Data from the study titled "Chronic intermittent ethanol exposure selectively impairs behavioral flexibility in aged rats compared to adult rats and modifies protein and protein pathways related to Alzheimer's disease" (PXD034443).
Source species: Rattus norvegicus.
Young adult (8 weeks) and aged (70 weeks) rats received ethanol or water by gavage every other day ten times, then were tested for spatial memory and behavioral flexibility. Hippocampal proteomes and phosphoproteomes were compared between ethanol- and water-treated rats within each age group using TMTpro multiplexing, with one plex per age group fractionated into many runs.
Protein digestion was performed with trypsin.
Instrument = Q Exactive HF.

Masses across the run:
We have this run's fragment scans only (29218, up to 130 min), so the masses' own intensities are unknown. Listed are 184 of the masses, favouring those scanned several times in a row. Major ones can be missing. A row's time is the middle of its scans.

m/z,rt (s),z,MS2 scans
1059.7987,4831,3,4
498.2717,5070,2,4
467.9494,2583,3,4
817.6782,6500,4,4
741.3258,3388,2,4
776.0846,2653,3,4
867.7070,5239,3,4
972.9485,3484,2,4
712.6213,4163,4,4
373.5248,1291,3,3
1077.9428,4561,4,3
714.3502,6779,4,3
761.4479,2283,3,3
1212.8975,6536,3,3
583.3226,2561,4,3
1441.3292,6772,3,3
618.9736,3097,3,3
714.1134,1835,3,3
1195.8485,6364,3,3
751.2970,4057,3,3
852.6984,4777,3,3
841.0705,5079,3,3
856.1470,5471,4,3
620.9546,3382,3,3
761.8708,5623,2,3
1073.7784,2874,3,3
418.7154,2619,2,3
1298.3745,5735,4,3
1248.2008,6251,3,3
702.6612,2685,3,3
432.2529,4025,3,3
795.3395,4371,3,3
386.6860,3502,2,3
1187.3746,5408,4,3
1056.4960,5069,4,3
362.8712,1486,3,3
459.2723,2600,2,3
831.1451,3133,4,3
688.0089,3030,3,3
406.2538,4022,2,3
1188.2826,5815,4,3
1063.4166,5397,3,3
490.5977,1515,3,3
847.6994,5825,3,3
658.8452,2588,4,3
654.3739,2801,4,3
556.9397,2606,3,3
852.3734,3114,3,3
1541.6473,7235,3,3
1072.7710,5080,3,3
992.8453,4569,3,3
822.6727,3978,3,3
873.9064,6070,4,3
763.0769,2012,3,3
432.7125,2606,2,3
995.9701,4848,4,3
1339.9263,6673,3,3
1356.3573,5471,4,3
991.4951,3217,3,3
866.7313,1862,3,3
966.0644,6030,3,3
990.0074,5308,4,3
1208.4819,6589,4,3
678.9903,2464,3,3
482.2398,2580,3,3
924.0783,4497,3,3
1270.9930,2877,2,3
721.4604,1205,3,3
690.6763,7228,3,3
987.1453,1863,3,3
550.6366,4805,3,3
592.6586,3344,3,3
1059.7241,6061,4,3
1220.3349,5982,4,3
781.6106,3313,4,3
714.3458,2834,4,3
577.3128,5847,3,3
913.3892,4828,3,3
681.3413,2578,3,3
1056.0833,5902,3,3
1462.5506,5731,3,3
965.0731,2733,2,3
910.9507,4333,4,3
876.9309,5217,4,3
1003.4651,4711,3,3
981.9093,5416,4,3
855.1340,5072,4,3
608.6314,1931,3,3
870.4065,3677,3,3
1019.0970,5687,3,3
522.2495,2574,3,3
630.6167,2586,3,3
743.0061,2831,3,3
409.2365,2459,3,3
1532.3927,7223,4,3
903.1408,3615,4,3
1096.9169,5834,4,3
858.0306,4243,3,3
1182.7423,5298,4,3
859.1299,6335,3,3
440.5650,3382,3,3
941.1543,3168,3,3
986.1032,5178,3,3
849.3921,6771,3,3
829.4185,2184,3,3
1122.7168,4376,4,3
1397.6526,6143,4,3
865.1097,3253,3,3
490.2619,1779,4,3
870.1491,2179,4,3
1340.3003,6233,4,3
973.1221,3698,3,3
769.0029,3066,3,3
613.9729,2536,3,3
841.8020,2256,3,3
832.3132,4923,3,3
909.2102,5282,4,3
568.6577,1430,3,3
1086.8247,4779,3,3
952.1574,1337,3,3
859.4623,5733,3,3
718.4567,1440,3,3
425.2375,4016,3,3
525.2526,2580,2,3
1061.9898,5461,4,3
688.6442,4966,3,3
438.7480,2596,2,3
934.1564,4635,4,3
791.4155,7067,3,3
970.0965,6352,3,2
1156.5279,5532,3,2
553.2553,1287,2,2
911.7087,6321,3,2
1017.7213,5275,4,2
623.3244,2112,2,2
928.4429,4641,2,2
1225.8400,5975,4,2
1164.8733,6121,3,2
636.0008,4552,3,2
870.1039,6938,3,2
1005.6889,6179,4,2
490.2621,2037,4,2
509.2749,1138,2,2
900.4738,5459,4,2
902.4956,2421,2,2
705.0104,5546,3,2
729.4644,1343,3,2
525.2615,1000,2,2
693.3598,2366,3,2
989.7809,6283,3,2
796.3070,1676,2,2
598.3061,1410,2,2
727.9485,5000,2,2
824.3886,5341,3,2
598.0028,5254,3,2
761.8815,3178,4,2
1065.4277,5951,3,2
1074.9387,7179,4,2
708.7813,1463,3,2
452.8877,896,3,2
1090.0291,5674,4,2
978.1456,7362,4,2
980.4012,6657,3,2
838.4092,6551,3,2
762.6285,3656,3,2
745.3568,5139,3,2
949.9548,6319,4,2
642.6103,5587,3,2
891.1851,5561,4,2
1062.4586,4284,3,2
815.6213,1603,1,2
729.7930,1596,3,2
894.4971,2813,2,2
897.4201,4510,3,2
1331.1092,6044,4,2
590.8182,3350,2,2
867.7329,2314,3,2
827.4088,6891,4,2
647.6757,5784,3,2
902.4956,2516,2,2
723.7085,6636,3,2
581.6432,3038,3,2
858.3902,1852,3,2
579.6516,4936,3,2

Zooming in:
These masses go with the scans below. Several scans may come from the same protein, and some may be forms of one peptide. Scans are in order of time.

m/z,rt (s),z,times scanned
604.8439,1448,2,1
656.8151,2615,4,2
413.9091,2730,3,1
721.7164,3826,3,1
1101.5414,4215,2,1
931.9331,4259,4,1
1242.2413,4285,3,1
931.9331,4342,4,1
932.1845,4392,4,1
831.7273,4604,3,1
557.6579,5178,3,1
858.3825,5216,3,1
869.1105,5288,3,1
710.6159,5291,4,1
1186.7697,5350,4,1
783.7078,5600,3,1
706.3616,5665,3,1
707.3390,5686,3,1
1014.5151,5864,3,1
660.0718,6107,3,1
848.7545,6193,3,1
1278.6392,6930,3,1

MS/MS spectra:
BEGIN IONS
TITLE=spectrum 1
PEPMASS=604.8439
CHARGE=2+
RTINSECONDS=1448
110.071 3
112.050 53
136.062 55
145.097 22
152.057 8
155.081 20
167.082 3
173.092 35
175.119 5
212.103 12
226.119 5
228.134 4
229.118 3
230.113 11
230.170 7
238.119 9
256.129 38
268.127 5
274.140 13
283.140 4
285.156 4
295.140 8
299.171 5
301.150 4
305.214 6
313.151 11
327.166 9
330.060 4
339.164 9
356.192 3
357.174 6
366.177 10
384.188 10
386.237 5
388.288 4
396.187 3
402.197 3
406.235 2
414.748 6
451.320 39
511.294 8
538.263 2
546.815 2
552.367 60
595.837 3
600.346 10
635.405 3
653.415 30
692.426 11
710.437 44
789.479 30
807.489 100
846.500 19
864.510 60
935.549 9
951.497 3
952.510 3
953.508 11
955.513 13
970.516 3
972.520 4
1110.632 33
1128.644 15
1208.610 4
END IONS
Candidate peptides:
1. TATAGPGTTK(+304.21) (confidence 99%)
Protein: Microtubule-associated protein 1B (Map1b, P15205)
What each peak is: 145.10 = a2 | 155.08 = b2-H2O | 173.09 = b2 | 212.10 = int. GPG | 226.12 = int. AGP | 230.11 = int. TAG | 256.13 = b3-H2O | 274.14 = b3 | 283.14 = int. AGPG | 301.15 = int. ATAG | 305.21 = whole tag | 313.15 = int. GPGT | 327.17 = b4-H2O | 357.17 = int. PGTT | 384.19 = b5-H2O | 402.20 = b5 | 451.32 = y1 | 538.26 = b7-H2O | 552.37 = y2 | 595.84 = parent-H2O^2 | 635.41 = y3-H2O | 653.42 = y3 | 692.43 = y4-H2O | 710.44 = y4 | 789.48 = y5-H2O | 807.49 = y5 | 846.50 = y6-H2O | 864.51 = y6 | 935.55 = y7

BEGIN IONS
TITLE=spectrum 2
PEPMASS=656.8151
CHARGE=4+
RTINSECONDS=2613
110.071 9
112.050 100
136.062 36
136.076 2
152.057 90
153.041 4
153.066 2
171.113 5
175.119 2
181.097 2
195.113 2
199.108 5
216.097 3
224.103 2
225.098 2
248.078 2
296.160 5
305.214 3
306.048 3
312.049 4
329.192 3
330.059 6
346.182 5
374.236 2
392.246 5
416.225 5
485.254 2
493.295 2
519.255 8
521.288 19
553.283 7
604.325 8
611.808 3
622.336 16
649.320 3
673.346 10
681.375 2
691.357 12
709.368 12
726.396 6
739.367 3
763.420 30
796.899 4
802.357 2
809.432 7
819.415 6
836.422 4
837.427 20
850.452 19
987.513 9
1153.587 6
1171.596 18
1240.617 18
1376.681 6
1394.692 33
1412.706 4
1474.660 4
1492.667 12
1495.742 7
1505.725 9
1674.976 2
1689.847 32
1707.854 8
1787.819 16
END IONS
Candidate peptides:
1. (+304.21)-SETSQPPTPGS(+79.97)PSHSPLHSGPR (confidence 98%)
Protein: non-specific serine/threonine protein kinase (Ttbk1, A0A8I5ZQS3)
What each peak is: 110.07 = H immonium | 171.11 = int. PT-CO | 175.12 = y1 | 181.10 = int. PT-H2O | 195.11 = int. PP | 199.11 = int. PT | 216.10 = int. SQ | 225.10 = int. SH | 296.16 = int. PPT | 305.21 = whole tag | 329.19 = y3 | 392.25 = b1 | 416.23 = y4 | 485.25 = y9-H2O^2 | 493.30 = a2 | 521.29 = b2 | 553.28 = y5 | 604.33 = b3-H2O | 622.34 = b3 | 649.32 = y13-H3PO4^2 | 681.38 = a4 | 691.36 = b4-H2O | 709.37 = b4 | 763.42 = y7 | 796.90 = y16-H3PO4^2 | 809.43 = a5 | 819.42 = b5-H2O | 837.43 = b5 | 850.45 = y8 | 987.51 = y9 | 1153.59 = y11-H2O | 1171.60 = y11 | 1240.62 = y12-H3PO4 | 1394.69 = y14-H3PO4 | 1474.66 = y14-H2O | 1492.67 = y14 | 1495.74 = y15-H3PO4 | 1689.85 = y17-H3PO4 | 1787.82 = y17

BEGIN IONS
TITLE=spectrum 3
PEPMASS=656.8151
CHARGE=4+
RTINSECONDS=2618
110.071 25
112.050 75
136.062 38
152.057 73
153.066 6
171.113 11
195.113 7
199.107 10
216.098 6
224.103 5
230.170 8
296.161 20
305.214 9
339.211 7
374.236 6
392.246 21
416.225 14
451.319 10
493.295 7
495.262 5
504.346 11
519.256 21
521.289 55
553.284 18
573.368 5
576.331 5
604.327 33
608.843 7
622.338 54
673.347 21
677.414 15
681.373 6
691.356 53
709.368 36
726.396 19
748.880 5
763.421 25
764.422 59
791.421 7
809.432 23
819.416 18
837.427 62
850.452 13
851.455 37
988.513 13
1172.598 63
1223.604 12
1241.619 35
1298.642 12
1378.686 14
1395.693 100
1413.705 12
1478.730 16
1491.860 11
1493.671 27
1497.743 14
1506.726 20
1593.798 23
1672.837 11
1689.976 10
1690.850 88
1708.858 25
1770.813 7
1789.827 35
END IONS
Candidate peptides:
1. (+304.21)-SETSQPPTPGS(+79.97)PSHSPLHSGPR (confidence 40%)
2. (+304.21)-SETSQPPT(+79.97)PGSPSHSPLHSGPR (confidence 30%)
3. (+304.21)-SETSQPPTPGSPS(+79.97)HSPLHSGPR (confidence 20%)
Protein: non-specific serine/threonine protein kinase (Ttbk1, A0A8I5ZQS3)
What each peak is (top candidate): 110.07 = H immonium | 296.16 = int. PPT | 305.21 = whole tag | 392.25 = b1 | 416.23 = y4 | 493.30 = a2 | 521.29 = b2 | 553.28 = y5 | 604.33 = b3-H2O | 622.34 = b3 | 681.37 = a4 | 691.36 = b4-H2O | 709.37 = b4 | 763.42 = y7 | 809.43 = a5 | 819.42 = b5-H2O | 837.43 = b5 | 850.45 = y8

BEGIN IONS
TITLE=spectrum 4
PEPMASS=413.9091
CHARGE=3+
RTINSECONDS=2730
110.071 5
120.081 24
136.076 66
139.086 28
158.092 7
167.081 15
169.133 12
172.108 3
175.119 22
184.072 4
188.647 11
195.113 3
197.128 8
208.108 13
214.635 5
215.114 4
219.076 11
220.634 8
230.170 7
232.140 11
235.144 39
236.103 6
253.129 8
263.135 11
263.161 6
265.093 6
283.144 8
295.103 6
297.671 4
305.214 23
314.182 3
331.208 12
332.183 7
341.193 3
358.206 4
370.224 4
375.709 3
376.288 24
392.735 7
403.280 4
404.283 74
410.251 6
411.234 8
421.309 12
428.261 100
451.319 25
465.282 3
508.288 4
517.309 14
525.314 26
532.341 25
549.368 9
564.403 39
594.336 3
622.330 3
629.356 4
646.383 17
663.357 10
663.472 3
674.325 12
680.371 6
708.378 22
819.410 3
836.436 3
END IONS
Candidate peptides:
1. (+304.21)-VQNS(-18.01)PPVGR (confidence 90%)
Protein: Transforming, acidic coiled-coil containing protein 2 (Tacc2, A0A0G2K598)
What each peak is: 139.09 = int. S(-18.01)P-CO | 158.09 = y1-NH3 | 167.08 = int. S(-18.01)P | 169.13 = int. PV-CO | 175.12 = y1 | 184.07 = int. NS(-18.01) | 195.11 = int. PP | 197.13 = int. PV | 214.64 = y4^2 | 215.11 = y2-NH3 | 232.14 = y2 | 263.16 = y5^2 | 297.67 = y6^2 | 305.21 = whole tag | 314.18 = y3-NH3 | 331.21 = y3 | 376.29 = a1 | 404.28 = b1 | 410.25 = y4-H2O | 411.23 = y4-NH3 | 428.26 = y4 | 508.29 = y5-NH3 | 525.31 = y5 | 532.34 = b2 | 594.34 = y6 | 629.36 = b3-NH3 | 646.38 = b3 | 708.38 = y7 | 819.41 = y8-NH3 | 836.44 = y8

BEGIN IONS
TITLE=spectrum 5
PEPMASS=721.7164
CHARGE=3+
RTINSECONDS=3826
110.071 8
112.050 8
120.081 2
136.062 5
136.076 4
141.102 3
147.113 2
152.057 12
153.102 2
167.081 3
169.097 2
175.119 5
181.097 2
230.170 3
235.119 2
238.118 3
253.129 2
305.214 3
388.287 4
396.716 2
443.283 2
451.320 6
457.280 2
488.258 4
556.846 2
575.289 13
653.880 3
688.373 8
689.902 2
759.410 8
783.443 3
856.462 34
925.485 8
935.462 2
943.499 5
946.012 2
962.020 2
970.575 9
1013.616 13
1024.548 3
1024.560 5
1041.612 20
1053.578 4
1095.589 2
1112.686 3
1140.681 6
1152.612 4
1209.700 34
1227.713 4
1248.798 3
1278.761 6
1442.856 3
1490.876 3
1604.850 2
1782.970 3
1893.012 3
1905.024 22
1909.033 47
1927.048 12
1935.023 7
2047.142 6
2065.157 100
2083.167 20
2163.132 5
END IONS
Candidate peptides:
1. (+304.21)-RPAGGGLGAVS(+79.97)PALSGGQAR (confidence 99%)
Protein: Ras-related protein Rab-12 (Rab12, P35284)
What each peak is: 175.12 = y1 | 305.21 = whole tag | 457.28 = b7^2 | 488.26 = y5 | 575.29 = y6 | 653.88 = b12-H3PO4^2 | 688.37 = y7 | 759.41 = y8 | 783.44 = b6-NH3 | 856.46 = y9 | 925.49 = y10-H3PO4 | 970.58 = b8 | 1013.62 = a9 | 1024.55 = y11-H3PO4 | 1041.61 = b9 | 1095.59 = y12-H3PO4 | 1112.69 = a10 | 1140.68 = b10 | 1152.61 = y13-H3PO4 | 1209.70 = b11-H3PO4 | 1490.88 = b14-H3PO4 | 1604.85 = y19-H3PO4 | 2163.13 = parent

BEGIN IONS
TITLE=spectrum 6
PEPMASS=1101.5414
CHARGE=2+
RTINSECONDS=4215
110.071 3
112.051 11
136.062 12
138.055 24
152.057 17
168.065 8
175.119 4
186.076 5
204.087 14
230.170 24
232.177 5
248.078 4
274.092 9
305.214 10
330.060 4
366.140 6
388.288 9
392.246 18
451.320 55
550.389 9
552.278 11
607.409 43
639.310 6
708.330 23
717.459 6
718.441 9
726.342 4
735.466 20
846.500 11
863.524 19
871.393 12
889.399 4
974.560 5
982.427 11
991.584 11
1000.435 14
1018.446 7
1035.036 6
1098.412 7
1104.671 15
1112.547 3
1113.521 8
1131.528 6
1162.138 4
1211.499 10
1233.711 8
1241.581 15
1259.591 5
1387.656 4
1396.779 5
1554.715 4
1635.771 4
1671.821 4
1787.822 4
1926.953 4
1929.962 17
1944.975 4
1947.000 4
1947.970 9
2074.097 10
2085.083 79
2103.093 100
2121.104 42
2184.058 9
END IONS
Candidate peptides:
1. (+304.21)-SC(+57.02)SS(+79.97)YELQQQGVK(+304.21) (confidence 98%)
Protein: Muscarinic acetylcholine receptor M3 (Chrm3, P08483)
What each peak is: 305.21 = whole tag | 392.25 = b1 | 451.32 = y1 | 550.39 = y2 | 552.28 = b2 | 607.41 = y3 | 639.31 = b3 | 708.33 = b4-H3PO4 | 717.46 = y4-H2O | 718.44 = y4-NH3 | 735.47 = y4 | 846.50 = y5-NH3 | 863.52 = y5 | 871.39 = b5-H3PO4 | 974.56 = y6-NH3 | 991.58 = y6 | 1000.44 = b6-H3PO4 | 1098.41 = b6 | 1104.67 = y7 | 1113.52 = b7-H3PO4 | 1211.50 = b7 | 1233.71 = y8 | 1241.58 = b8-H3PO4 | 1396.78 = y9 | 1554.72 = b11-H3PO4

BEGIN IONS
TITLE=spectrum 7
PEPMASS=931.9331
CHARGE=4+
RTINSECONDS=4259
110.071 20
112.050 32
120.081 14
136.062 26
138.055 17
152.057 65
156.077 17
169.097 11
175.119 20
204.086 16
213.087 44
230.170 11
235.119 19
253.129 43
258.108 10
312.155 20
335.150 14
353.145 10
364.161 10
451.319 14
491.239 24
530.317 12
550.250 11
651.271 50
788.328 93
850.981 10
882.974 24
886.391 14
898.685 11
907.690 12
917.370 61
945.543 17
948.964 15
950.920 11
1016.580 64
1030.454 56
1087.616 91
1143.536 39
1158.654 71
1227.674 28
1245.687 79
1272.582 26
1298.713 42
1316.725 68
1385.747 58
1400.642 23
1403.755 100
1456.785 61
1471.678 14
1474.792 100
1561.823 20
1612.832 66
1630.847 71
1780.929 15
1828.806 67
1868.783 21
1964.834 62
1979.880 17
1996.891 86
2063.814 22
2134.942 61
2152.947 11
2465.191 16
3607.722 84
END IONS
Candidate peptides:
1. (+304.21)-RPAASSAAAASASASS(+79.97)PAGGGGEAQELLEHC(+57.02)GVC(+57.02)R (confidence 99%)
Protein: Transcription intermediary factor 1-beta (Trim28, O08629)
What each peak is: 110.07 = H immonium | 169.10 = int. PA | 175.12 = y1 | 258.11 = int. QE | 335.15 = y2 | 491.24 = y4 | 651.27 = y5 | 788.33 = y6 | 886.39 = y16^2 | 917.37 = y7 | 945.54 = b7 | 948.96 = b18^2 | 1016.58 = b8 | 1030.45 = y8 | 1087.62 = b9 | 1143.54 = y9 | 1158.65 = b10 | 1227.67 = b11-H2O | 1245.69 = b11 | 1272.58 = y10 | 1298.71 = b12-H2O | 1316.73 = b12 | 1385.75 = b13-H2O | 1400.64 = y11 | 1403.76 = b13 | 1456.79 = b14-H2O | 1471.68 = y12 | 1474.79 = b14 | 1561.82 = b15 | 1630.85 = b16-H3PO4 | 1828.81 = y17 | 1979.88 = y19-NH3 | 1996.89 = y19 | 2152.95 = y21-H3PO4

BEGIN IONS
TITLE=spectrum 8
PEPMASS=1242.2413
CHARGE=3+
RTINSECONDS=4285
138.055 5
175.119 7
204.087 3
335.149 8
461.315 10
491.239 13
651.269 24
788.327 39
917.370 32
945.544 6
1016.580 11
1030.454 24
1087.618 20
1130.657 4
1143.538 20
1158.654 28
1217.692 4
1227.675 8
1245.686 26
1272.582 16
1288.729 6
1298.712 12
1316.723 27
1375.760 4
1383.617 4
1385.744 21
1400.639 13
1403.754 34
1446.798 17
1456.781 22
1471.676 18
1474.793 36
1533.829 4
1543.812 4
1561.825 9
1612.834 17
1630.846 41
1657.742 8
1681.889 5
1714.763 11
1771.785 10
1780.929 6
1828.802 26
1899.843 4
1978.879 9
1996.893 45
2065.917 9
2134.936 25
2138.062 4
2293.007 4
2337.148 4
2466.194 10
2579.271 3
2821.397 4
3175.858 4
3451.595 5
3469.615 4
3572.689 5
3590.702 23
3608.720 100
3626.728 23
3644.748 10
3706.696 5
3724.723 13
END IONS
Same neutral mass as scan 7, at another charge and at about the same time. The peaks in common include scan 7's y7, y8, y9, y10, y11, y12, y17 and y19.
Candidate peptides:
1. (+304.21)-RPAASSAAAASASASS(+79.97)PAGGGGEAQELLEHC(+57.02)GVC(+57.02)R (confidence 99%)
Protein: Transcription intermediary factor 1-beta (Trim28, O08629)
What each peak is: 175.12 = y1 | 335.15 = y2 | 461.32 = b1 | 491.24 = y4 | 651.27 = y5 | 788.33 = y6 | 917.37 = y7 | 945.54 = b7 | 1016.58 = b8 | 1030.45 = y8 | 1087.62 = b9 | 1130.66 = a10 | 1143.54 = y9 | 1158.65 = b10 | 1217.69 = a11 | 1227.68 = b11-H2O | 1245.69 = b11 | 1272.58 = y10 | 1288.73 = a12 | 1298.71 = b12-H2O | 1316.72 = b12 | 1375.76 = a13 | 1383.62 = y11-NH3 | 1385.74 = b13-H2O | 1400.64 = y11 | 1403.75 = b13 | 1446.80 = a14 | 1456.78 = b14-H2O | 1471.68 = y12 | 1474.79 = b14 | 1533.83 = a15 | 1543.81 = b15-H2O | 1561.83 = b15 | 1630.85 = b16-H3PO4 | 1657.74 = y14 | 1714.76 = y15 | 1771.79 = y16 | 1828.80 = y17 | 1899.84 = y18 | 1978.88 = y19-H2O | 1996.89 = y19 | 2065.92 = y20-H3PO4 | 3724.72 = parent

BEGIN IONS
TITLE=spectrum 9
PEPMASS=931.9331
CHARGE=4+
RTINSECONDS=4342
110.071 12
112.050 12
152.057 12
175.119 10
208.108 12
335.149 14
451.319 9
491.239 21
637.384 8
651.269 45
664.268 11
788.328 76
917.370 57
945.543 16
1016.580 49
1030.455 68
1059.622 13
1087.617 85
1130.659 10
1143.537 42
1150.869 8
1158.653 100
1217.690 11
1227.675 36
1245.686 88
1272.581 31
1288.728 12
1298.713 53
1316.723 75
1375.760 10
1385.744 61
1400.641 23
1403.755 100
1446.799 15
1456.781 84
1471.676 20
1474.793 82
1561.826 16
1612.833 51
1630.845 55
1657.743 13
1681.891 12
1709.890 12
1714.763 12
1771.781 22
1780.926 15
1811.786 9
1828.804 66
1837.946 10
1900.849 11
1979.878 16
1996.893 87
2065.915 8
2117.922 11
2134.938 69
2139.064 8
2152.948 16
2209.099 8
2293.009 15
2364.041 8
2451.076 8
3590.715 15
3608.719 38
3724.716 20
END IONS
The same precursor as scan 7. Recurring here: that scan's y7, y8, y9, y10, y11, y12, y17 and y19.
Candidate peptides:
1. (+304.21)-RPAASSAAAASASASS(+79.97)PAGGGGEAQELLEHC(+57.02)GVC(+57.02)R (confidence 99%)
Protein: Transcription intermediary factor 1-beta (Trim28, O08629)
What each peak is: 110.07 = H immonium | 175.12 = y1 | 335.15 = y2 | 491.24 = y4 | 651.27 = y5 | 788.33 = y6 | 917.37 = y7 | 945.54 = b7 | 1016.58 = b8 | 1030.46 = y8 | 1059.62 = a9 | 1087.62 = b9 | 1130.66 = a10 | 1143.54 = y9 | 1158.65 = b10 | 1217.69 = a11 | 1227.68 = b11-H2O | 1245.69 = b11 | 1272.58 = y10 | 1288.73 = a12 | 1298.71 = b12-H2O | 1316.72 = b12 | 1375.76 = a13 | 1385.74 = b13-H2O | 1400.64 = y11 | 1403.76 = b13 | 1446.80 = a14 | 1456.78 = b14-H2O | 1471.68 = y12 | 1474.79 = b14 | 1561.83 = b15 | 1630.85 = b16-H3PO4 | 1657.74 = y14 | 1714.76 = y15 | 1771.78 = y16 | 1811.79 = y17-NH3 | 1828.80 = y17 | 1979.88 = y19-NH3 | 1996.89 = y19 | 2065.92 = y20-H3PO4 | 2152.95 = y21-H3PO4 | 3724.72 = parent

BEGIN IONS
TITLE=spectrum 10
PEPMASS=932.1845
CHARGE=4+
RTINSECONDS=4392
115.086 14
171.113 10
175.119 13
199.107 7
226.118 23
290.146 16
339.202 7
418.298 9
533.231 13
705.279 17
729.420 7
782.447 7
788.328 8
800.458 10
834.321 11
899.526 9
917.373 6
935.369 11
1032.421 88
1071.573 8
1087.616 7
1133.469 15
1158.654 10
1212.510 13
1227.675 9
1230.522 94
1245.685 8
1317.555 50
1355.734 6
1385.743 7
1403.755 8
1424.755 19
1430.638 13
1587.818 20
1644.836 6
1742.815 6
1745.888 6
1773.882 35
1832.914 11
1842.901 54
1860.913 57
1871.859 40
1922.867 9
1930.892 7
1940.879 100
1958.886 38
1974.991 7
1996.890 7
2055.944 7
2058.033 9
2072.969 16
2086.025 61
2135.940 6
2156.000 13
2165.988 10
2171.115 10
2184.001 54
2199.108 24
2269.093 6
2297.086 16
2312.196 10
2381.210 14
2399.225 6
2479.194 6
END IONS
Candidate peptides:
1. (+304.21)-RPAASSAAAASASASS(+79.97)PAGGGGEAQELLEHC(+57.02)GVC(+57.02)R selected as M+1 (confidence 40%)
2. (+304.21)-RPAASSAAAASASAS(+79.97)SPAGGGGEAQELLEHC(+57.02)GVC(+57.02)R selected as M+1 (confidence 15%)
3. other (confidence 45%)
Protein: Transcription intermediary factor 1-beta (Trim28, O08629), if the peptide is right
What each peak is (top candidate): 175.12 = y1 | 788.33 = y6 | 917.37 = y7 | 1087.62 = b9 | 1158.65 = b10 | 1227.68 = b11-H2O | 1245.69 = b11 | 1385.74 = b13-H2O | 1403.76 = b13 | 1996.89 = y19

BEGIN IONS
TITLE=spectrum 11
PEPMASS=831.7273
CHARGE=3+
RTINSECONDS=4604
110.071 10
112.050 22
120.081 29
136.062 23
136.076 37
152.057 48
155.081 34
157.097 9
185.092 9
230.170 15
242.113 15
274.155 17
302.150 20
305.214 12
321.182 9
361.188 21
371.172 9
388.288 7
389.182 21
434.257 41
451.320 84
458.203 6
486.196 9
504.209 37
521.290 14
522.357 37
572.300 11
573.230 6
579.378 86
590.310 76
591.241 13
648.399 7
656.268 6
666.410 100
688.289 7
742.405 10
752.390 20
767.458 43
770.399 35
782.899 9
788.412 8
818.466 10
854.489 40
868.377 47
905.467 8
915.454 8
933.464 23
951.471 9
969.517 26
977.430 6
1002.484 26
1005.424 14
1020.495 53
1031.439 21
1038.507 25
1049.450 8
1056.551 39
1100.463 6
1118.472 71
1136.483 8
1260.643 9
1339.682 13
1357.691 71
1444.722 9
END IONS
Candidate peptides:
1. (+304.21)-ESS(+79.97)PTYSPGFSDSTSGAK(+304.21) (confidence 98%)
Protein: Microtubule-associated protein 1B (Map1b, P15205)
What each peak is: 120.08 = F immonium | 136.08 = Y immonium | 155.08 = int. PG | 157.10 = int. SP-CO | 185.09 = int. SP | 242.11 = int. SPG | 302.15 = int. PGF | 305.21 = whole tag | 389.18 = int. SPGF | 434.26 = b1 | 451.32 = y1 | 504.21 = int. PGFSD | 521.29 = b2 | 522.36 = y2 | 579.38 = y3 | 590.31 = b3-H3PO4 | 591.24 = int. PGFSDS | 648.40 = y4-H2O | 666.41 = y4 | 688.29 = b3 | 767.46 = y5 | 788.41 = b5-H3PO4 | 854.49 = y6 | 868.38 = b5-H2O | 951.47 = b6-H3PO4 | 969.52 = y7 | 1031.44 = b6-H2O | 1038.51 = b7-H3PO4 | 1049.45 = b6 | 1056.55 = y8 | 1118.47 = b7-H2O | 1136.48 = b7 | 1260.64 = y10 | 1339.68 = y11-H2O | 1357.69 = y11 | 1444.72 = y12

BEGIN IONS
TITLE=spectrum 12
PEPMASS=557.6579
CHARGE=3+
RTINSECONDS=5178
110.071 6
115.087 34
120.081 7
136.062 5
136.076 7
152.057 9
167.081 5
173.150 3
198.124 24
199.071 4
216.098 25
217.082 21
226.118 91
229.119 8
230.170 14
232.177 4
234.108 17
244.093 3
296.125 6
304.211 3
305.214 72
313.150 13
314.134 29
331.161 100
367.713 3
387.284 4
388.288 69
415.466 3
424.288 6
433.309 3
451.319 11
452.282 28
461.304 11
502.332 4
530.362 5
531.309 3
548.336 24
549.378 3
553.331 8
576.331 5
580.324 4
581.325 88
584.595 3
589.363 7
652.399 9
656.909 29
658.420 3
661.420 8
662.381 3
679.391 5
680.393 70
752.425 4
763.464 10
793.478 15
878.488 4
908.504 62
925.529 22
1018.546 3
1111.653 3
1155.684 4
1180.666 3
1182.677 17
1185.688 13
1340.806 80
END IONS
Candidate peptides:
1. (+304.21)-FEVLDK(+304.21)PQS (confidence 99%)
Protein: ATP synthase peripheral stalk subunit F6, mitochondrial (Atp5pf, P21571)
What each peak is: 120.08 = F immonium | 198.12 = int. PQ-CO | 216.10 = y2-H2O | 217.08 = y2-NH3 | 226.12 = int. PQ | 229.12 = int. EV | 234.11 = y2 | 305.21 = whole tag | 313.15 = y3-H2O | 314.13 = y3-NH3 | 331.16 = y3 | 424.29 = a1 | 452.28 = b1 | 530.36 = int. K(+304.21)P | 548.34 = int. DK(+304.21) | 553.33 = a2 | 581.33 = b2 | 652.40 = a3 | 658.42 = int. K(+304.21)PQ | 661.42 = int. LDK(+304.21) | 662.38 = b3-H2O | 680.39 = b3 | 763.46 = y4 | 793.48 = b4 | 878.49 = y5 | 908.50 = b5 | 1340.81 = b6

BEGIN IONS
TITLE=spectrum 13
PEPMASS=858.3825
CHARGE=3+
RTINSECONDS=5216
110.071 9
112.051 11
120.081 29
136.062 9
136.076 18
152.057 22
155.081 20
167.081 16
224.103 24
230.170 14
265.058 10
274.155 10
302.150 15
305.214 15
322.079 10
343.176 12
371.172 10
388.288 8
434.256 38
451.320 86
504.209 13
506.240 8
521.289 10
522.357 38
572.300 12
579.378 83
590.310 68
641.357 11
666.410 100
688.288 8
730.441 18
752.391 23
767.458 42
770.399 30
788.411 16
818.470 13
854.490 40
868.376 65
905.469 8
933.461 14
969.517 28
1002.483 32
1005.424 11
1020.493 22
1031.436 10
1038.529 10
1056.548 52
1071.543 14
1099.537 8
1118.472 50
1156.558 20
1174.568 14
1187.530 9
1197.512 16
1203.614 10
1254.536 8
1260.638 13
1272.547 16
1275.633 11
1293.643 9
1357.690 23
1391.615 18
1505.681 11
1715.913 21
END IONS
Against scan 11, the neutral mass is about 79.97 Da heavier. Recurring here: scan 11's y3, y4, y5, y6, y7, y8, y10 and y11.
Candidate peptides:
1. (+304.21)-ESS(+79.97)PTYS(+79.97)PGFSDSTSGAK(+304.21) (confidence 90%)
Protein: Microtubule-associated protein 1B (Map1b, P15205)
What each peak is: 120.08 = F immonium | 136.08 = Y immonium | 155.08 = int. PG | 265.06 = int. S(+79.97)P | 302.15 = int. PGF | 305.21 = whole tag | 322.08 = int. S(+79.97)PG | 434.26 = b1 | 451.32 = y1 | 504.21 = int. PGFSD | 521.29 = b2 | 522.36 = y2 | 579.38 = y3 | 590.31 = b3-H3PO4 | 666.41 = y4 | 688.29 = b3 | 767.46 = y5 | 788.41 = b5-H3PO4 | 854.49 = y6 | 868.38 = b5-H2O | 969.52 = y7 | 1031.44 = b6-H2O | 1038.53 = y8-H2O | 1056.55 = y8 | 1118.47 = b7-H3PO4 | 1203.61 = y9 | 1260.64 = y10 | 1272.55 = b9-H3PO4 | 1357.69 = y11

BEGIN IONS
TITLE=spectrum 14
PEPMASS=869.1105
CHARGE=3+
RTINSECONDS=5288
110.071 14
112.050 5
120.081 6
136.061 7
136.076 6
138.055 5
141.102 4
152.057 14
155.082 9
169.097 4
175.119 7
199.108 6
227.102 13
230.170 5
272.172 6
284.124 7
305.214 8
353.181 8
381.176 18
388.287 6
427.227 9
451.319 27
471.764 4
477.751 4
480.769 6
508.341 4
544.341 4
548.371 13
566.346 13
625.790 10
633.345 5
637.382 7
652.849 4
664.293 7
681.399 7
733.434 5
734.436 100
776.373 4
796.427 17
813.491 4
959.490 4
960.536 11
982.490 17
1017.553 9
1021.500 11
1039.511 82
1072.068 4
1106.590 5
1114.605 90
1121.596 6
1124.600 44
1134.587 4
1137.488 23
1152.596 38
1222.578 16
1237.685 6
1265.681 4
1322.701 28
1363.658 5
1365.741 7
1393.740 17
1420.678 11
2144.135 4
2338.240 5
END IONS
Candidate peptides:
1. (+304.21)-GLS(+79.97)HDGEGLLGAPGPEPADK(+304.21) (confidence 99%)
Protein: Glutamate-rich 3 (Erich3, A0A8I6G9B4)
What each peak is: 110.07 = H immonium | 141.10 = int. AP-CO | 155.08 = int. PG | 169.10 = int. AP | 199.11 = int. PE-CO | 227.10 = int. PE | 284.12 = int. GPE | 305.21 = whole tag | 381.18 = int. PGPE | 427.23 = b6-H3PO4^2 | 451.32 = y1 | 471.76 = y6-H2O^2 | 480.77 = y6^2 | 544.34 = b3-H3PO4 | 566.35 = y2 | 625.79 = b9^2 | 633.35 = b10-H3PO4^2 | 637.38 = y3 | 681.40 = b4-H3PO4 | 734.44 = y4 | 796.43 = b5-H3PO4 | 960.54 = y6 | 1017.55 = y7 | 1039.51 = b8-H3PO4 | 1114.61 = y8 | 1137.49 = b8 | 1152.60 = b9-H3PO4 | 1265.68 = b10-H3PO4 | 1322.70 = b11-H3PO4 | 1363.66 = b10 | 1393.74 = b12-H3PO4 | 1420.68 = b11

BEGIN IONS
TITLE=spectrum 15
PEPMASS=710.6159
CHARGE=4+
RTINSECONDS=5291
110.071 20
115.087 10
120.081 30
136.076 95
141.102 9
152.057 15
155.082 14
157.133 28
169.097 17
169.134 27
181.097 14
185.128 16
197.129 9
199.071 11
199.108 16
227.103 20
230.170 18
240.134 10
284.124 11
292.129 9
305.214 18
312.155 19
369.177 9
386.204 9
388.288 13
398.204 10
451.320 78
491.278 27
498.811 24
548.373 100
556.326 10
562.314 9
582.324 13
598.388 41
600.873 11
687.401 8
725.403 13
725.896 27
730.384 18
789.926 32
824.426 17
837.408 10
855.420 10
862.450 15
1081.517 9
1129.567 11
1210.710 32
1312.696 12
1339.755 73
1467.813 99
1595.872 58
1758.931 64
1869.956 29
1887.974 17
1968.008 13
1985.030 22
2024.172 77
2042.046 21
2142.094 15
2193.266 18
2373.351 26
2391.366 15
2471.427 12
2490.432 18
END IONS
Candidate peptides:
1. LASGGPVDTGPEYQQEVDRELFK(+304.21) (confidence 99%)
Protein: ATP synthase peripheral stalk subunit F6, mitochondrial (Atp5pf, P21571)
What each peak is: 120.08 = F immonium | 136.08 = Y immonium | 155.08 = int. GP | 157.13 = a2 | 169.13 = int. PV-CO | 185.13 = b2 | 197.13 = int. PV | 199.11 = int. PE-CO | 227.10 = int. PE | 284.12 = int. GPE | 292.13 = int. YQ | 305.21 = whole tag | 312.16 = int. PVD | 369.18 = int. GPVD | 386.20 = b5 | 451.32 = y1 | 498.81 = y5^2 | 556.33 = y6^2 | 582.32 = b7 | 598.39 = y2 | 725.40 = y9-H2O^2 | 725.90 = y9-NH3^2 | 789.93 = y10-NH3^2 | 837.41 = b10-H2O | 855.42 = b10 | 1081.52 = b12 | 1129.57 = y16^2 | 1210.71 = y7 | 1339.76 = y8 | 1467.81 = y9 | 1595.87 = y10 | 1758.93 = y11 | 1869.96 = y12-H2O | 1887.97 = y12 | 1968.01 = y13-NH3 | 1985.03 = y13 | 2042.05 = y14

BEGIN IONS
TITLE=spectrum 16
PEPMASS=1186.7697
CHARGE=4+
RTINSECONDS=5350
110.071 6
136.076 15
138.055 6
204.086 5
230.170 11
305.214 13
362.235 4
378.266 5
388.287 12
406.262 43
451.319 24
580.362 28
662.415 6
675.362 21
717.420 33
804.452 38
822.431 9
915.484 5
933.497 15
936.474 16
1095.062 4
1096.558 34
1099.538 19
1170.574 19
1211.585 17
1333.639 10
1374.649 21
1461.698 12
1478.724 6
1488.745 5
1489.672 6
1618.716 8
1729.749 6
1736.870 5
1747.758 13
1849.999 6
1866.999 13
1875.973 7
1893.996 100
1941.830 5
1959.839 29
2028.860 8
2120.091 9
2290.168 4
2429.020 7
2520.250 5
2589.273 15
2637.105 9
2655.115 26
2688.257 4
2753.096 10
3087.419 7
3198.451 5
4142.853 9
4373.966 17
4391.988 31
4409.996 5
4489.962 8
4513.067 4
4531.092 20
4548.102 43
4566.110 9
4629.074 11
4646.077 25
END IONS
Candidate peptides:
1. (+304.21)-TPGDFNYAYQK(+304.21)PES(+79.97)TTES(+79.97)PDEEDYDYESHEK(+304.21) (confidence 70%)
2. (+304.21)-TPGDFNYAYQK(+304.21)PEST(+79.97)TES(+79.97)PDEEDYDYESHEK(+304.21) (confidence 15%)
3. (+304.21)-TPGDFNYAYQK(+304.21)PESTT(+79.97)ES(+79.97)PDEEDYDYESHEK(+304.21) (confidence 10%)
Protein: Microtubule-associated protein 1B (Map1b, P15205)
What each peak is (top candidate): 110.07 = H immonium | 136.08 = Y immonium | 305.21 = whole tag | 378.27 = a1 | 406.26 = b1 | 451.32 = y1 | 580.36 = y2 | 675.36 = b4 | 717.42 = y3 | 804.45 = y4 | 822.43 = b5 | 915.48 = y5-H2O | 933.50 = y5 | 936.47 = b6 | 1095.06 = b14-H3PO4^2 | 1096.56 = y6 | 1099.54 = b7 | 1170.57 = b8 | 1211.59 = y7 | 1333.64 = b9 | 1374.65 = y8 | 1461.70 = b10 | 1489.67 = y9 | 1618.72 = y10 | 1729.75 = y11-H2O | 1747.76 = y11 | 1875.97 = b11-H2O | 1894.00 = b11 | 1941.83 = y13-H2O | 1959.84 = y13 | 2028.86 = y14-H3PO4 | 2120.09 = b13 | 2290.17 = b15-H3PO4 | 2520.25 = b17-H3PO4 | 2753.10 = y20-H3PO4

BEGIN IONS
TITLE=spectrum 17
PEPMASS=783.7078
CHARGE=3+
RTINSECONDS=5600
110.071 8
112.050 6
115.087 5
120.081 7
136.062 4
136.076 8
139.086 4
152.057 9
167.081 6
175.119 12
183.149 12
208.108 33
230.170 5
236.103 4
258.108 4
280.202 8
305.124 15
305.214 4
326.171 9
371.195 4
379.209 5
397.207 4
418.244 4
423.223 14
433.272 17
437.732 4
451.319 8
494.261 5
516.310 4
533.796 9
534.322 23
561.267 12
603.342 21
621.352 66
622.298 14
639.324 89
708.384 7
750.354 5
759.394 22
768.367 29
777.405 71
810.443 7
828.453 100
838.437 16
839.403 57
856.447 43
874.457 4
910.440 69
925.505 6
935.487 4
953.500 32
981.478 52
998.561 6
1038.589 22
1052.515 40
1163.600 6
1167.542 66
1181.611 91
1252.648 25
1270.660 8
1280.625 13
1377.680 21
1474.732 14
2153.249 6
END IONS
Candidate peptides:
1. (+304.21)-QTSSS(+79.97)PPIDAAAAEPYGFR (confidence 98%)
Protein: Microtubule-associated protein 1B (Map1b, P15205)
What each peak is: 120.08 = F immonium | 136.08 = Y immonium | 175.12 = y1 | 258.11 = int. DAA | 305.21 = whole tag | 326.17 = int. PID | 371.20 = int. IDAA | 379.21 = y3 | 397.21 = int. PIDA | 423.22 = int. PPID | 433.27 = b1 | 494.26 = int. PPIDA | 516.31 = b2-H2O | 534.32 = b2 | 603.34 = b3-H2O | 621.35 = b3 | 622.30 = y5-NH3 | 639.32 = y5 | 708.38 = b4 | 750.35 = y6-H2O | 768.37 = y6 | 777.41 = b5-H3PO4 | 839.40 = y7 | 874.46 = b6-H3PO4 | 910.44 = y8 | 981.48 = y9 | 1052.52 = y10 | 1167.54 = y11 | 1270.66 = b10-H3PO4 | 1280.63 = y12 | 1377.68 = y13 | 1474.73 = y14

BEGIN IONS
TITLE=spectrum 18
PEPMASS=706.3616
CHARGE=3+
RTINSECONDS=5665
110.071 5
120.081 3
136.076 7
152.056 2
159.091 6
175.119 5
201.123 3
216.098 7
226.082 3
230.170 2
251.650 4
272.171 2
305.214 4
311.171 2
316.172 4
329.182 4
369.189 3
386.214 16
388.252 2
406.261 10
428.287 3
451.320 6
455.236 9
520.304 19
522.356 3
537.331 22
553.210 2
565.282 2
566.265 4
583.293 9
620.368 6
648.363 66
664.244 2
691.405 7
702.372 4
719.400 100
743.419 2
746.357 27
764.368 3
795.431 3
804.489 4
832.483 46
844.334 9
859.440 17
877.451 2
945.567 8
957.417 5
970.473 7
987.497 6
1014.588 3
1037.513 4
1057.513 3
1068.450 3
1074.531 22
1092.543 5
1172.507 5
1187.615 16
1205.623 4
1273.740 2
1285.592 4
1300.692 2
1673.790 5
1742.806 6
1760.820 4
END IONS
Candidate peptides:
1. (+304.21)-TNQAILSQLYQS(+79.97)PNR (confidence 99%)
Protein: ELAV-like protein 2 (Elavl2, Q8CH84)
What each peak is: 136.08 = Y immonium | 175.12 = y1 | 201.12 = int. LS | 216.10 = int. SQ | 305.21 = whole tag | 311.17 = int. LSQ-H2O | 329.18 = int. LSQ | 369.19 = y3-NH3 | 386.21 = y3 | 406.26 = b1 | 455.24 = y4-H3PO4 | 520.30 = b2 | 553.21 = y4 | 583.29 = y5-H3PO4 | 620.37 = a3 | 648.36 = b3 | 664.24 = y5-NH3 | 691.41 = a4 | 702.37 = b4-NH3 | 719.40 = b4 | 746.36 = y6-H3PO4 | 804.49 = a5 | 832.48 = b5 | 844.33 = y6 | 859.44 = y7-H3PO4 | 945.57 = b6 | 957.42 = y7 | 987.50 = y8-H3PO4 | 1014.59 = b7-H2O | 1068.45 = y8-NH3 | 1074.53 = y9-H3PO4 | 1172.51 = y9 | 1187.62 = y10-H3PO4 | 1273.74 = b9 | 1285.59 = y10 | 1300.69 = y11-H3PO4

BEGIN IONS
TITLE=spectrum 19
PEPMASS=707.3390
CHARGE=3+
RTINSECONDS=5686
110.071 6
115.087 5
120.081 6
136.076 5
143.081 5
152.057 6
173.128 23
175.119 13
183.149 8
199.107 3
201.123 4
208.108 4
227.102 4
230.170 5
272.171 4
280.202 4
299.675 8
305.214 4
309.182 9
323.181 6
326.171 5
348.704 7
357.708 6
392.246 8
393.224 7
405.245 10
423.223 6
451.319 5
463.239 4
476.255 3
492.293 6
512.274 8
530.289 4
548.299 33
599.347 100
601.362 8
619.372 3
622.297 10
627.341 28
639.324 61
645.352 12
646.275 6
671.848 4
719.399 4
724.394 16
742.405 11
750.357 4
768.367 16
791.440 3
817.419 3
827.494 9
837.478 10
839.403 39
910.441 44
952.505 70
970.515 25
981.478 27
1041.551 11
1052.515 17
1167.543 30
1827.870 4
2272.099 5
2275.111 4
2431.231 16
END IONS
Against scan 17, the neutral mass is about 229.11 Da lighter. The peaks in common include that scan's y1, y5, y6, y7, y8, y9, y10 and y11. Shifted by that mass: scan 17's b3 to 392.25 (b1 here).
Candidate peptides:
1. (+304.21)-SSS(+79.97)PPIDAAAAEPYGFR (confidence 70%)
2. (+304.21)-SS(+79.97)SPPIDAAAAEPYGFR (confidence 30%)
Protein: Microtubule-associated protein 1B (Map1b, P15205)
What each peak is (top candidate): 115.09 = int. AA-CO | 120.08 = F immonium | 136.08 = Y immonium | 143.08 = int. AA | 175.12 = y1 | 199.11 = int. EP-CO | 227.10 = int. EP | 305.21 = whole tag | 326.17 = int. PID | 392.25 = b1 | 423.22 = int. PPID | 548.30 = b3-H3PO4 | 622.30 = y5-NH3 | 639.32 = y5 | 645.35 = b4-H3PO4 | 646.28 = b3 | 742.41 = b5-H3PO4 | 750.36 = y6-H2O | 768.37 = y6 | 839.40 = y7 | 910.44 = y8 | 970.52 = b7-H3PO4 | 981.48 = y9 | 1041.55 = b8-H3PO4 | 1052.52 = y10 | 1167.54 = y11

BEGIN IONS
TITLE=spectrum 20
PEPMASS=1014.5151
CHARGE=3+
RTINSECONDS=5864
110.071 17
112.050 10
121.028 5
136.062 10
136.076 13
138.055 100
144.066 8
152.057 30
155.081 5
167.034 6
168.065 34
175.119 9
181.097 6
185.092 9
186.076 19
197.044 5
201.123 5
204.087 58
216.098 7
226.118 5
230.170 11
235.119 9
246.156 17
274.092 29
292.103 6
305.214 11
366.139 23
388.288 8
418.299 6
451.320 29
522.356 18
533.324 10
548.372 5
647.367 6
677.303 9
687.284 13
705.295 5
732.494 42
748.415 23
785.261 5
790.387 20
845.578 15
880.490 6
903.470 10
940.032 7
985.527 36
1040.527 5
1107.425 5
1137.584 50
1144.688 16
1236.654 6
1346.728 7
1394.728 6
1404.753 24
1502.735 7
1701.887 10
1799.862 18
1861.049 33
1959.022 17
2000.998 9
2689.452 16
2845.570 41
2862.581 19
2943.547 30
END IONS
Candidate peptides:
1. (+304.21)-LDNTPAS(+79.97)PPRS(+79.97)PAEPSDIPIAK(+304.21) (confidence 98%)
Protein: Transforming, acidic coiled-coil containing protein 2 (Tacc2, A0A0G2K598)
What each peak is: 305.21 = whole tag | 418.30 = b1 | 451.32 = y1 | 522.36 = y2 | 533.32 = b2 | 647.37 = b3 | 732.49 = y4 | 748.42 = b4 | 845.58 = y5 | 985.53 = b7-H3PO4 | 1144.69 = y8 | 1502.74 = b11-H3PO4 | 1799.86 = b14-H3PO4 | 1861.05 = y15-H3PO4 | 1959.02 = y15

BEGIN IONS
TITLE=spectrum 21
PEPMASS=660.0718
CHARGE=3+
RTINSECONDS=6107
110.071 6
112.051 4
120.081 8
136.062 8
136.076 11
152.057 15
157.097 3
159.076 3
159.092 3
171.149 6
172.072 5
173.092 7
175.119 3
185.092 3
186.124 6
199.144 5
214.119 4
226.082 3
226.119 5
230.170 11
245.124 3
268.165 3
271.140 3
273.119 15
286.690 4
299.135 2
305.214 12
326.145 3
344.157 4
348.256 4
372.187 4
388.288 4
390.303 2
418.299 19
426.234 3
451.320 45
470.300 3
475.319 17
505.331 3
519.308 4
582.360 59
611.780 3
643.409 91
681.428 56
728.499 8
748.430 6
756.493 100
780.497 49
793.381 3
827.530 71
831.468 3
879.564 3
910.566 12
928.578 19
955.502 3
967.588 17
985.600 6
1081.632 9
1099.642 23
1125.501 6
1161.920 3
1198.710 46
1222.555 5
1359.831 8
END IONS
Candidate peptides:
1. (+304.21)-LGPALATGNVVVMK(+304.21) (confidence 99%)
Protein: Aldehyde dehydrogenase, mitochondrial (Aldh2, P11884)
What each peak is: 159.08 = int. TG | 171.15 = int. VV-CO | 172.07 = int. GN | 173.09 = int. AT | 186.12 = int. NV-CO | 199.14 = int. VV | 214.12 = int. NV | 226.12 = int. GPA | 271.14 = int. GNV | 273.12 = int. TGN | 305.21 = whole tag | 344.16 = int. ATGN | 372.19 = int. TGNV | 390.30 = a1 | 418.30 = b1 | 451.32 = y1 | 475.32 = b2 | 582.36 = y2 | 643.41 = b4 | 681.43 = y3 | 728.50 = a5 | 756.49 = b5 | 780.50 = y4 | 827.53 = b6 | 879.56 = y5 | 910.57 = b7-H2O | 928.58 = b7 | 967.59 = b8-H2O | 985.60 = b8 | 1081.63 = b9-H2O | 1099.64 = b9 | 1198.71 = b10

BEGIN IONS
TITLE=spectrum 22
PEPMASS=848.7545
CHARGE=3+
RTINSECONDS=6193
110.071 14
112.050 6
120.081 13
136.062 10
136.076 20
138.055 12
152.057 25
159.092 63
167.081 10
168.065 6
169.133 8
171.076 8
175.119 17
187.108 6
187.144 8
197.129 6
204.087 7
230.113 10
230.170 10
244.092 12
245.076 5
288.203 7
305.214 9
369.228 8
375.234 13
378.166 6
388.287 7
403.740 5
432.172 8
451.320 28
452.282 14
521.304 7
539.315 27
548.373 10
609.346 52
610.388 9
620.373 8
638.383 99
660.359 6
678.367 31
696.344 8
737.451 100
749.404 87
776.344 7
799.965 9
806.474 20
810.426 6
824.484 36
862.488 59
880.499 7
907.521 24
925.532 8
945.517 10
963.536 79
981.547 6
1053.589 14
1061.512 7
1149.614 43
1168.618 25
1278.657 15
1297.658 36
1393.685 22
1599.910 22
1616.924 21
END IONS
Candidate peptides:
1. (+304.21)-FSVVSTQDEWTLAS(+79.97)PHSLR (confidence 99%)
Protein: non-specific serine/threonine protein kinase (Wnk2, A0A0G2KAS8)
What each peak is: 110.07 = H immonium | 120.08 = F immonium | 159.09 = W immonium | 175.12 = y1 | 187.11 = int. SV | 230.11 = int. TQ | 244.09 = int. QD | 245.08 = int. DE | 288.20 = y2 | 305.21 = whole tag | 375.23 = y3 | 432.17 = int. STQD | 452.28 = b1 | 521.30 = b2-H2O | 539.32 = b2 | 609.35 = y5 | 610.39 = a3 | 620.37 = b3-H2O | 638.38 = b3 | 678.37 = y6-H3PO4 | 737.45 = b4 | 749.40 = y7-H3PO4 | 776.34 = y6 | 806.47 = b5-H2O | 824.48 = b5 | 862.49 = y8-H3PO4 | 907.52 = b6-H2O | 925.53 = b6 | 963.54 = y9-H3PO4 | 1053.59 = b7 | 1061.51 = y9 | 1149.61 = y10-H3PO4 | 1168.62 = b8 | 1278.66 = y11-H3PO4 | 1297.66 = b9 | 1393.69 = y12-H3PO4

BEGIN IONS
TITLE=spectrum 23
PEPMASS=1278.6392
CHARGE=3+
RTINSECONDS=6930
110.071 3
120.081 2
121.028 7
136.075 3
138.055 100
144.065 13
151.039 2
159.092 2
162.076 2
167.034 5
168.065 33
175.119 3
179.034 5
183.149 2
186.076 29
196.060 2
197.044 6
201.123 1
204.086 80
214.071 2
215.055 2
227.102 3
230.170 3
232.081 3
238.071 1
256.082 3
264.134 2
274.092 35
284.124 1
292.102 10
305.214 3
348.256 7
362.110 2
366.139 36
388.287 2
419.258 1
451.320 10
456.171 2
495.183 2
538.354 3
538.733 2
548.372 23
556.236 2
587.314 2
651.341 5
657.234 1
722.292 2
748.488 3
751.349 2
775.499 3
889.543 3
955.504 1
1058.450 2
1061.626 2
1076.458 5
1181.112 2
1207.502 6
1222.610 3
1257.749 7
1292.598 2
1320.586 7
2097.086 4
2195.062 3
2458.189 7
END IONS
Candidate peptides:
1. (+304.21)-NYS(+79.97)PTEMIC(+57.02)ISSLLPEGGDGAPVTANGGLPK(+304.21) (confidence 90%)
Protein: Selectin P ligand (Selplg, A0A8I6A4X3)
What each peak is: 136.08 = Y immonium | 305.21 = whole tag | 419.26 = b1 | 451.32 = y1 | 548.37 = y2 | 651.34 = b3-H3PO4 | 775.50 = y5 | 889.54 = y6 | 1058.45 = b6-H2O | 1061.63 = y8 | 1076.46 = b6 | 1207.50 = b7 | 1222.61 = b8-H3PO4 | 1257.75 = y10 | 1292.60 = a8 | 1320.59 = b8

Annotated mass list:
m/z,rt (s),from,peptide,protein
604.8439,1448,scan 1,TATAGPGTTK(+304.21),Map1b
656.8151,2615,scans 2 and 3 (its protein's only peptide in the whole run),(+304.21)-SETSQPPTPGS(+79.97)PSHSPLHSGPR,Ttbk1 (rests on one peptide)
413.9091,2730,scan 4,(+304.21)-VQNS(-18.01)PPVGR,Tacc2
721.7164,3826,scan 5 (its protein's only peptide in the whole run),(+304.21)-RPAGGGLGAVS(+79.97)PALSGGQAR,Rab12 (rests on one peptide)
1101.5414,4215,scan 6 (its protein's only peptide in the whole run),(+304.21)-SC(+57.02)SS(+79.97)YELQQQGVK(+304.21),Chrm3 (rests on one peptide)
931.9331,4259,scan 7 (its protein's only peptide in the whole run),(+304.21)-RPAASSAAAASASASS(+79.97)PAGGGGEAQELLEHC(+57.02)GVC(+57.02)R,Trim28 (rests on one peptide)
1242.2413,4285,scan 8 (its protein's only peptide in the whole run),(+304.21)-RPAASSAAAASASASS(+79.97)PAGGGGEAQELLEHC(+57.02)GVC(+57.02)R,Trim28 (rests on one peptide)
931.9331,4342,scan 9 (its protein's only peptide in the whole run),(+304.21)-RPAASSAAAASASASS(+79.97)PAGGGGEAQELLEHC(+57.02)GVC(+57.02)R,Trim28 (rests on one peptide)
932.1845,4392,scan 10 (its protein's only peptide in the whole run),(+304.21)-RPAASSAAAASASASS(+79.97)PAGGGGEAQELLEHC(+57.02)GVC(+57.02)R selected as M+1 (only a guess),"Trim28, if the peptide is right (rests on one peptide)"
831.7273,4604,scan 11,(+304.21)-ESS(+79.97)PTYSPGFSDSTSGAK(+304.21),Map1b
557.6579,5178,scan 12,(+304.21)-FEVLDK(+304.21)PQS,Atp5pf
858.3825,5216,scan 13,(+304.21)-ESS(+79.97)PTYS(+79.97)PGFSDSTSGAK(+304.21),Map1b
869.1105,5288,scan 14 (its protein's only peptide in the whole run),(+304.21)-GLS(+79.97)HDGEGLLGAPGPEPADK(+304.21),Erich3 (rests on one peptide)
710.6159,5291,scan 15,LASGGPVDTGPEYQQEVDRELFK(+304.21),Atp5pf
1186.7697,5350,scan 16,(+304.21)-TPGDFNYAYQK(+304.21)PES(+79.97)TTES(+79.97)PDEEDYDYESHEK(+304.21) (site uncertain),Map1b
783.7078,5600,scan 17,(+304.21)-QTSSS(+79.97)PPIDAAAAEPYGFR,Map1b
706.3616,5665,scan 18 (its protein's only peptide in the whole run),(+304.21)-TNQAILSQLYQS(+79.97)PNR,Elavl2 (rests on one peptide)
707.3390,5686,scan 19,(+304.21)-SSS(+79.97)PPIDAAAAEPYGFR (site uncertain),Map1b
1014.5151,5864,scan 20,(+304.21)-LDNTPAS(+79.97)PPRS(+79.97)PAEPSDIPIAK(+304.21),Tacc2
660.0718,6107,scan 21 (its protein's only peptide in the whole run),(+304.21)-LGPALATGNVVVMK(+304.21),Aldh2 (rests on one peptide)
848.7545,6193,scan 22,(+304.21)-FSVVSTQDEWTLAS(+79.97)PHSLR,Wnk2
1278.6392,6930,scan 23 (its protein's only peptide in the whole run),(+304.21)-NYS(+79.97)PTEMIC(+57.02)ISSLLPEGGDGAPVTANGGLPK(+304.21),Selplg (rests on one peptide)

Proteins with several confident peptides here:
- Scans 1, 11, 13, 16, 17 and 19: 5 peptides of Microtubule-associated protein 1B (Map1b, P15205). These scans cover residues 1784-1801, 1808-1826, 1857-1887 and 2327-2336 of its 2461 residues.
- Scans 4 and 20: 2 peptides of Transforming, acidic coiled-coil containing protein 2 (Tacc2, A0A0G2K598). These scans cover residues 2122-2130 and 2210-2231 of its 2874 residues.
- Scans 12 and 15: 2 peptides of ATP synthase peripheral stalk subunit F6, mitochondrial (Atp5pf, P21571). These scans cover residues 55-77 and 100-108 of its 108 residues.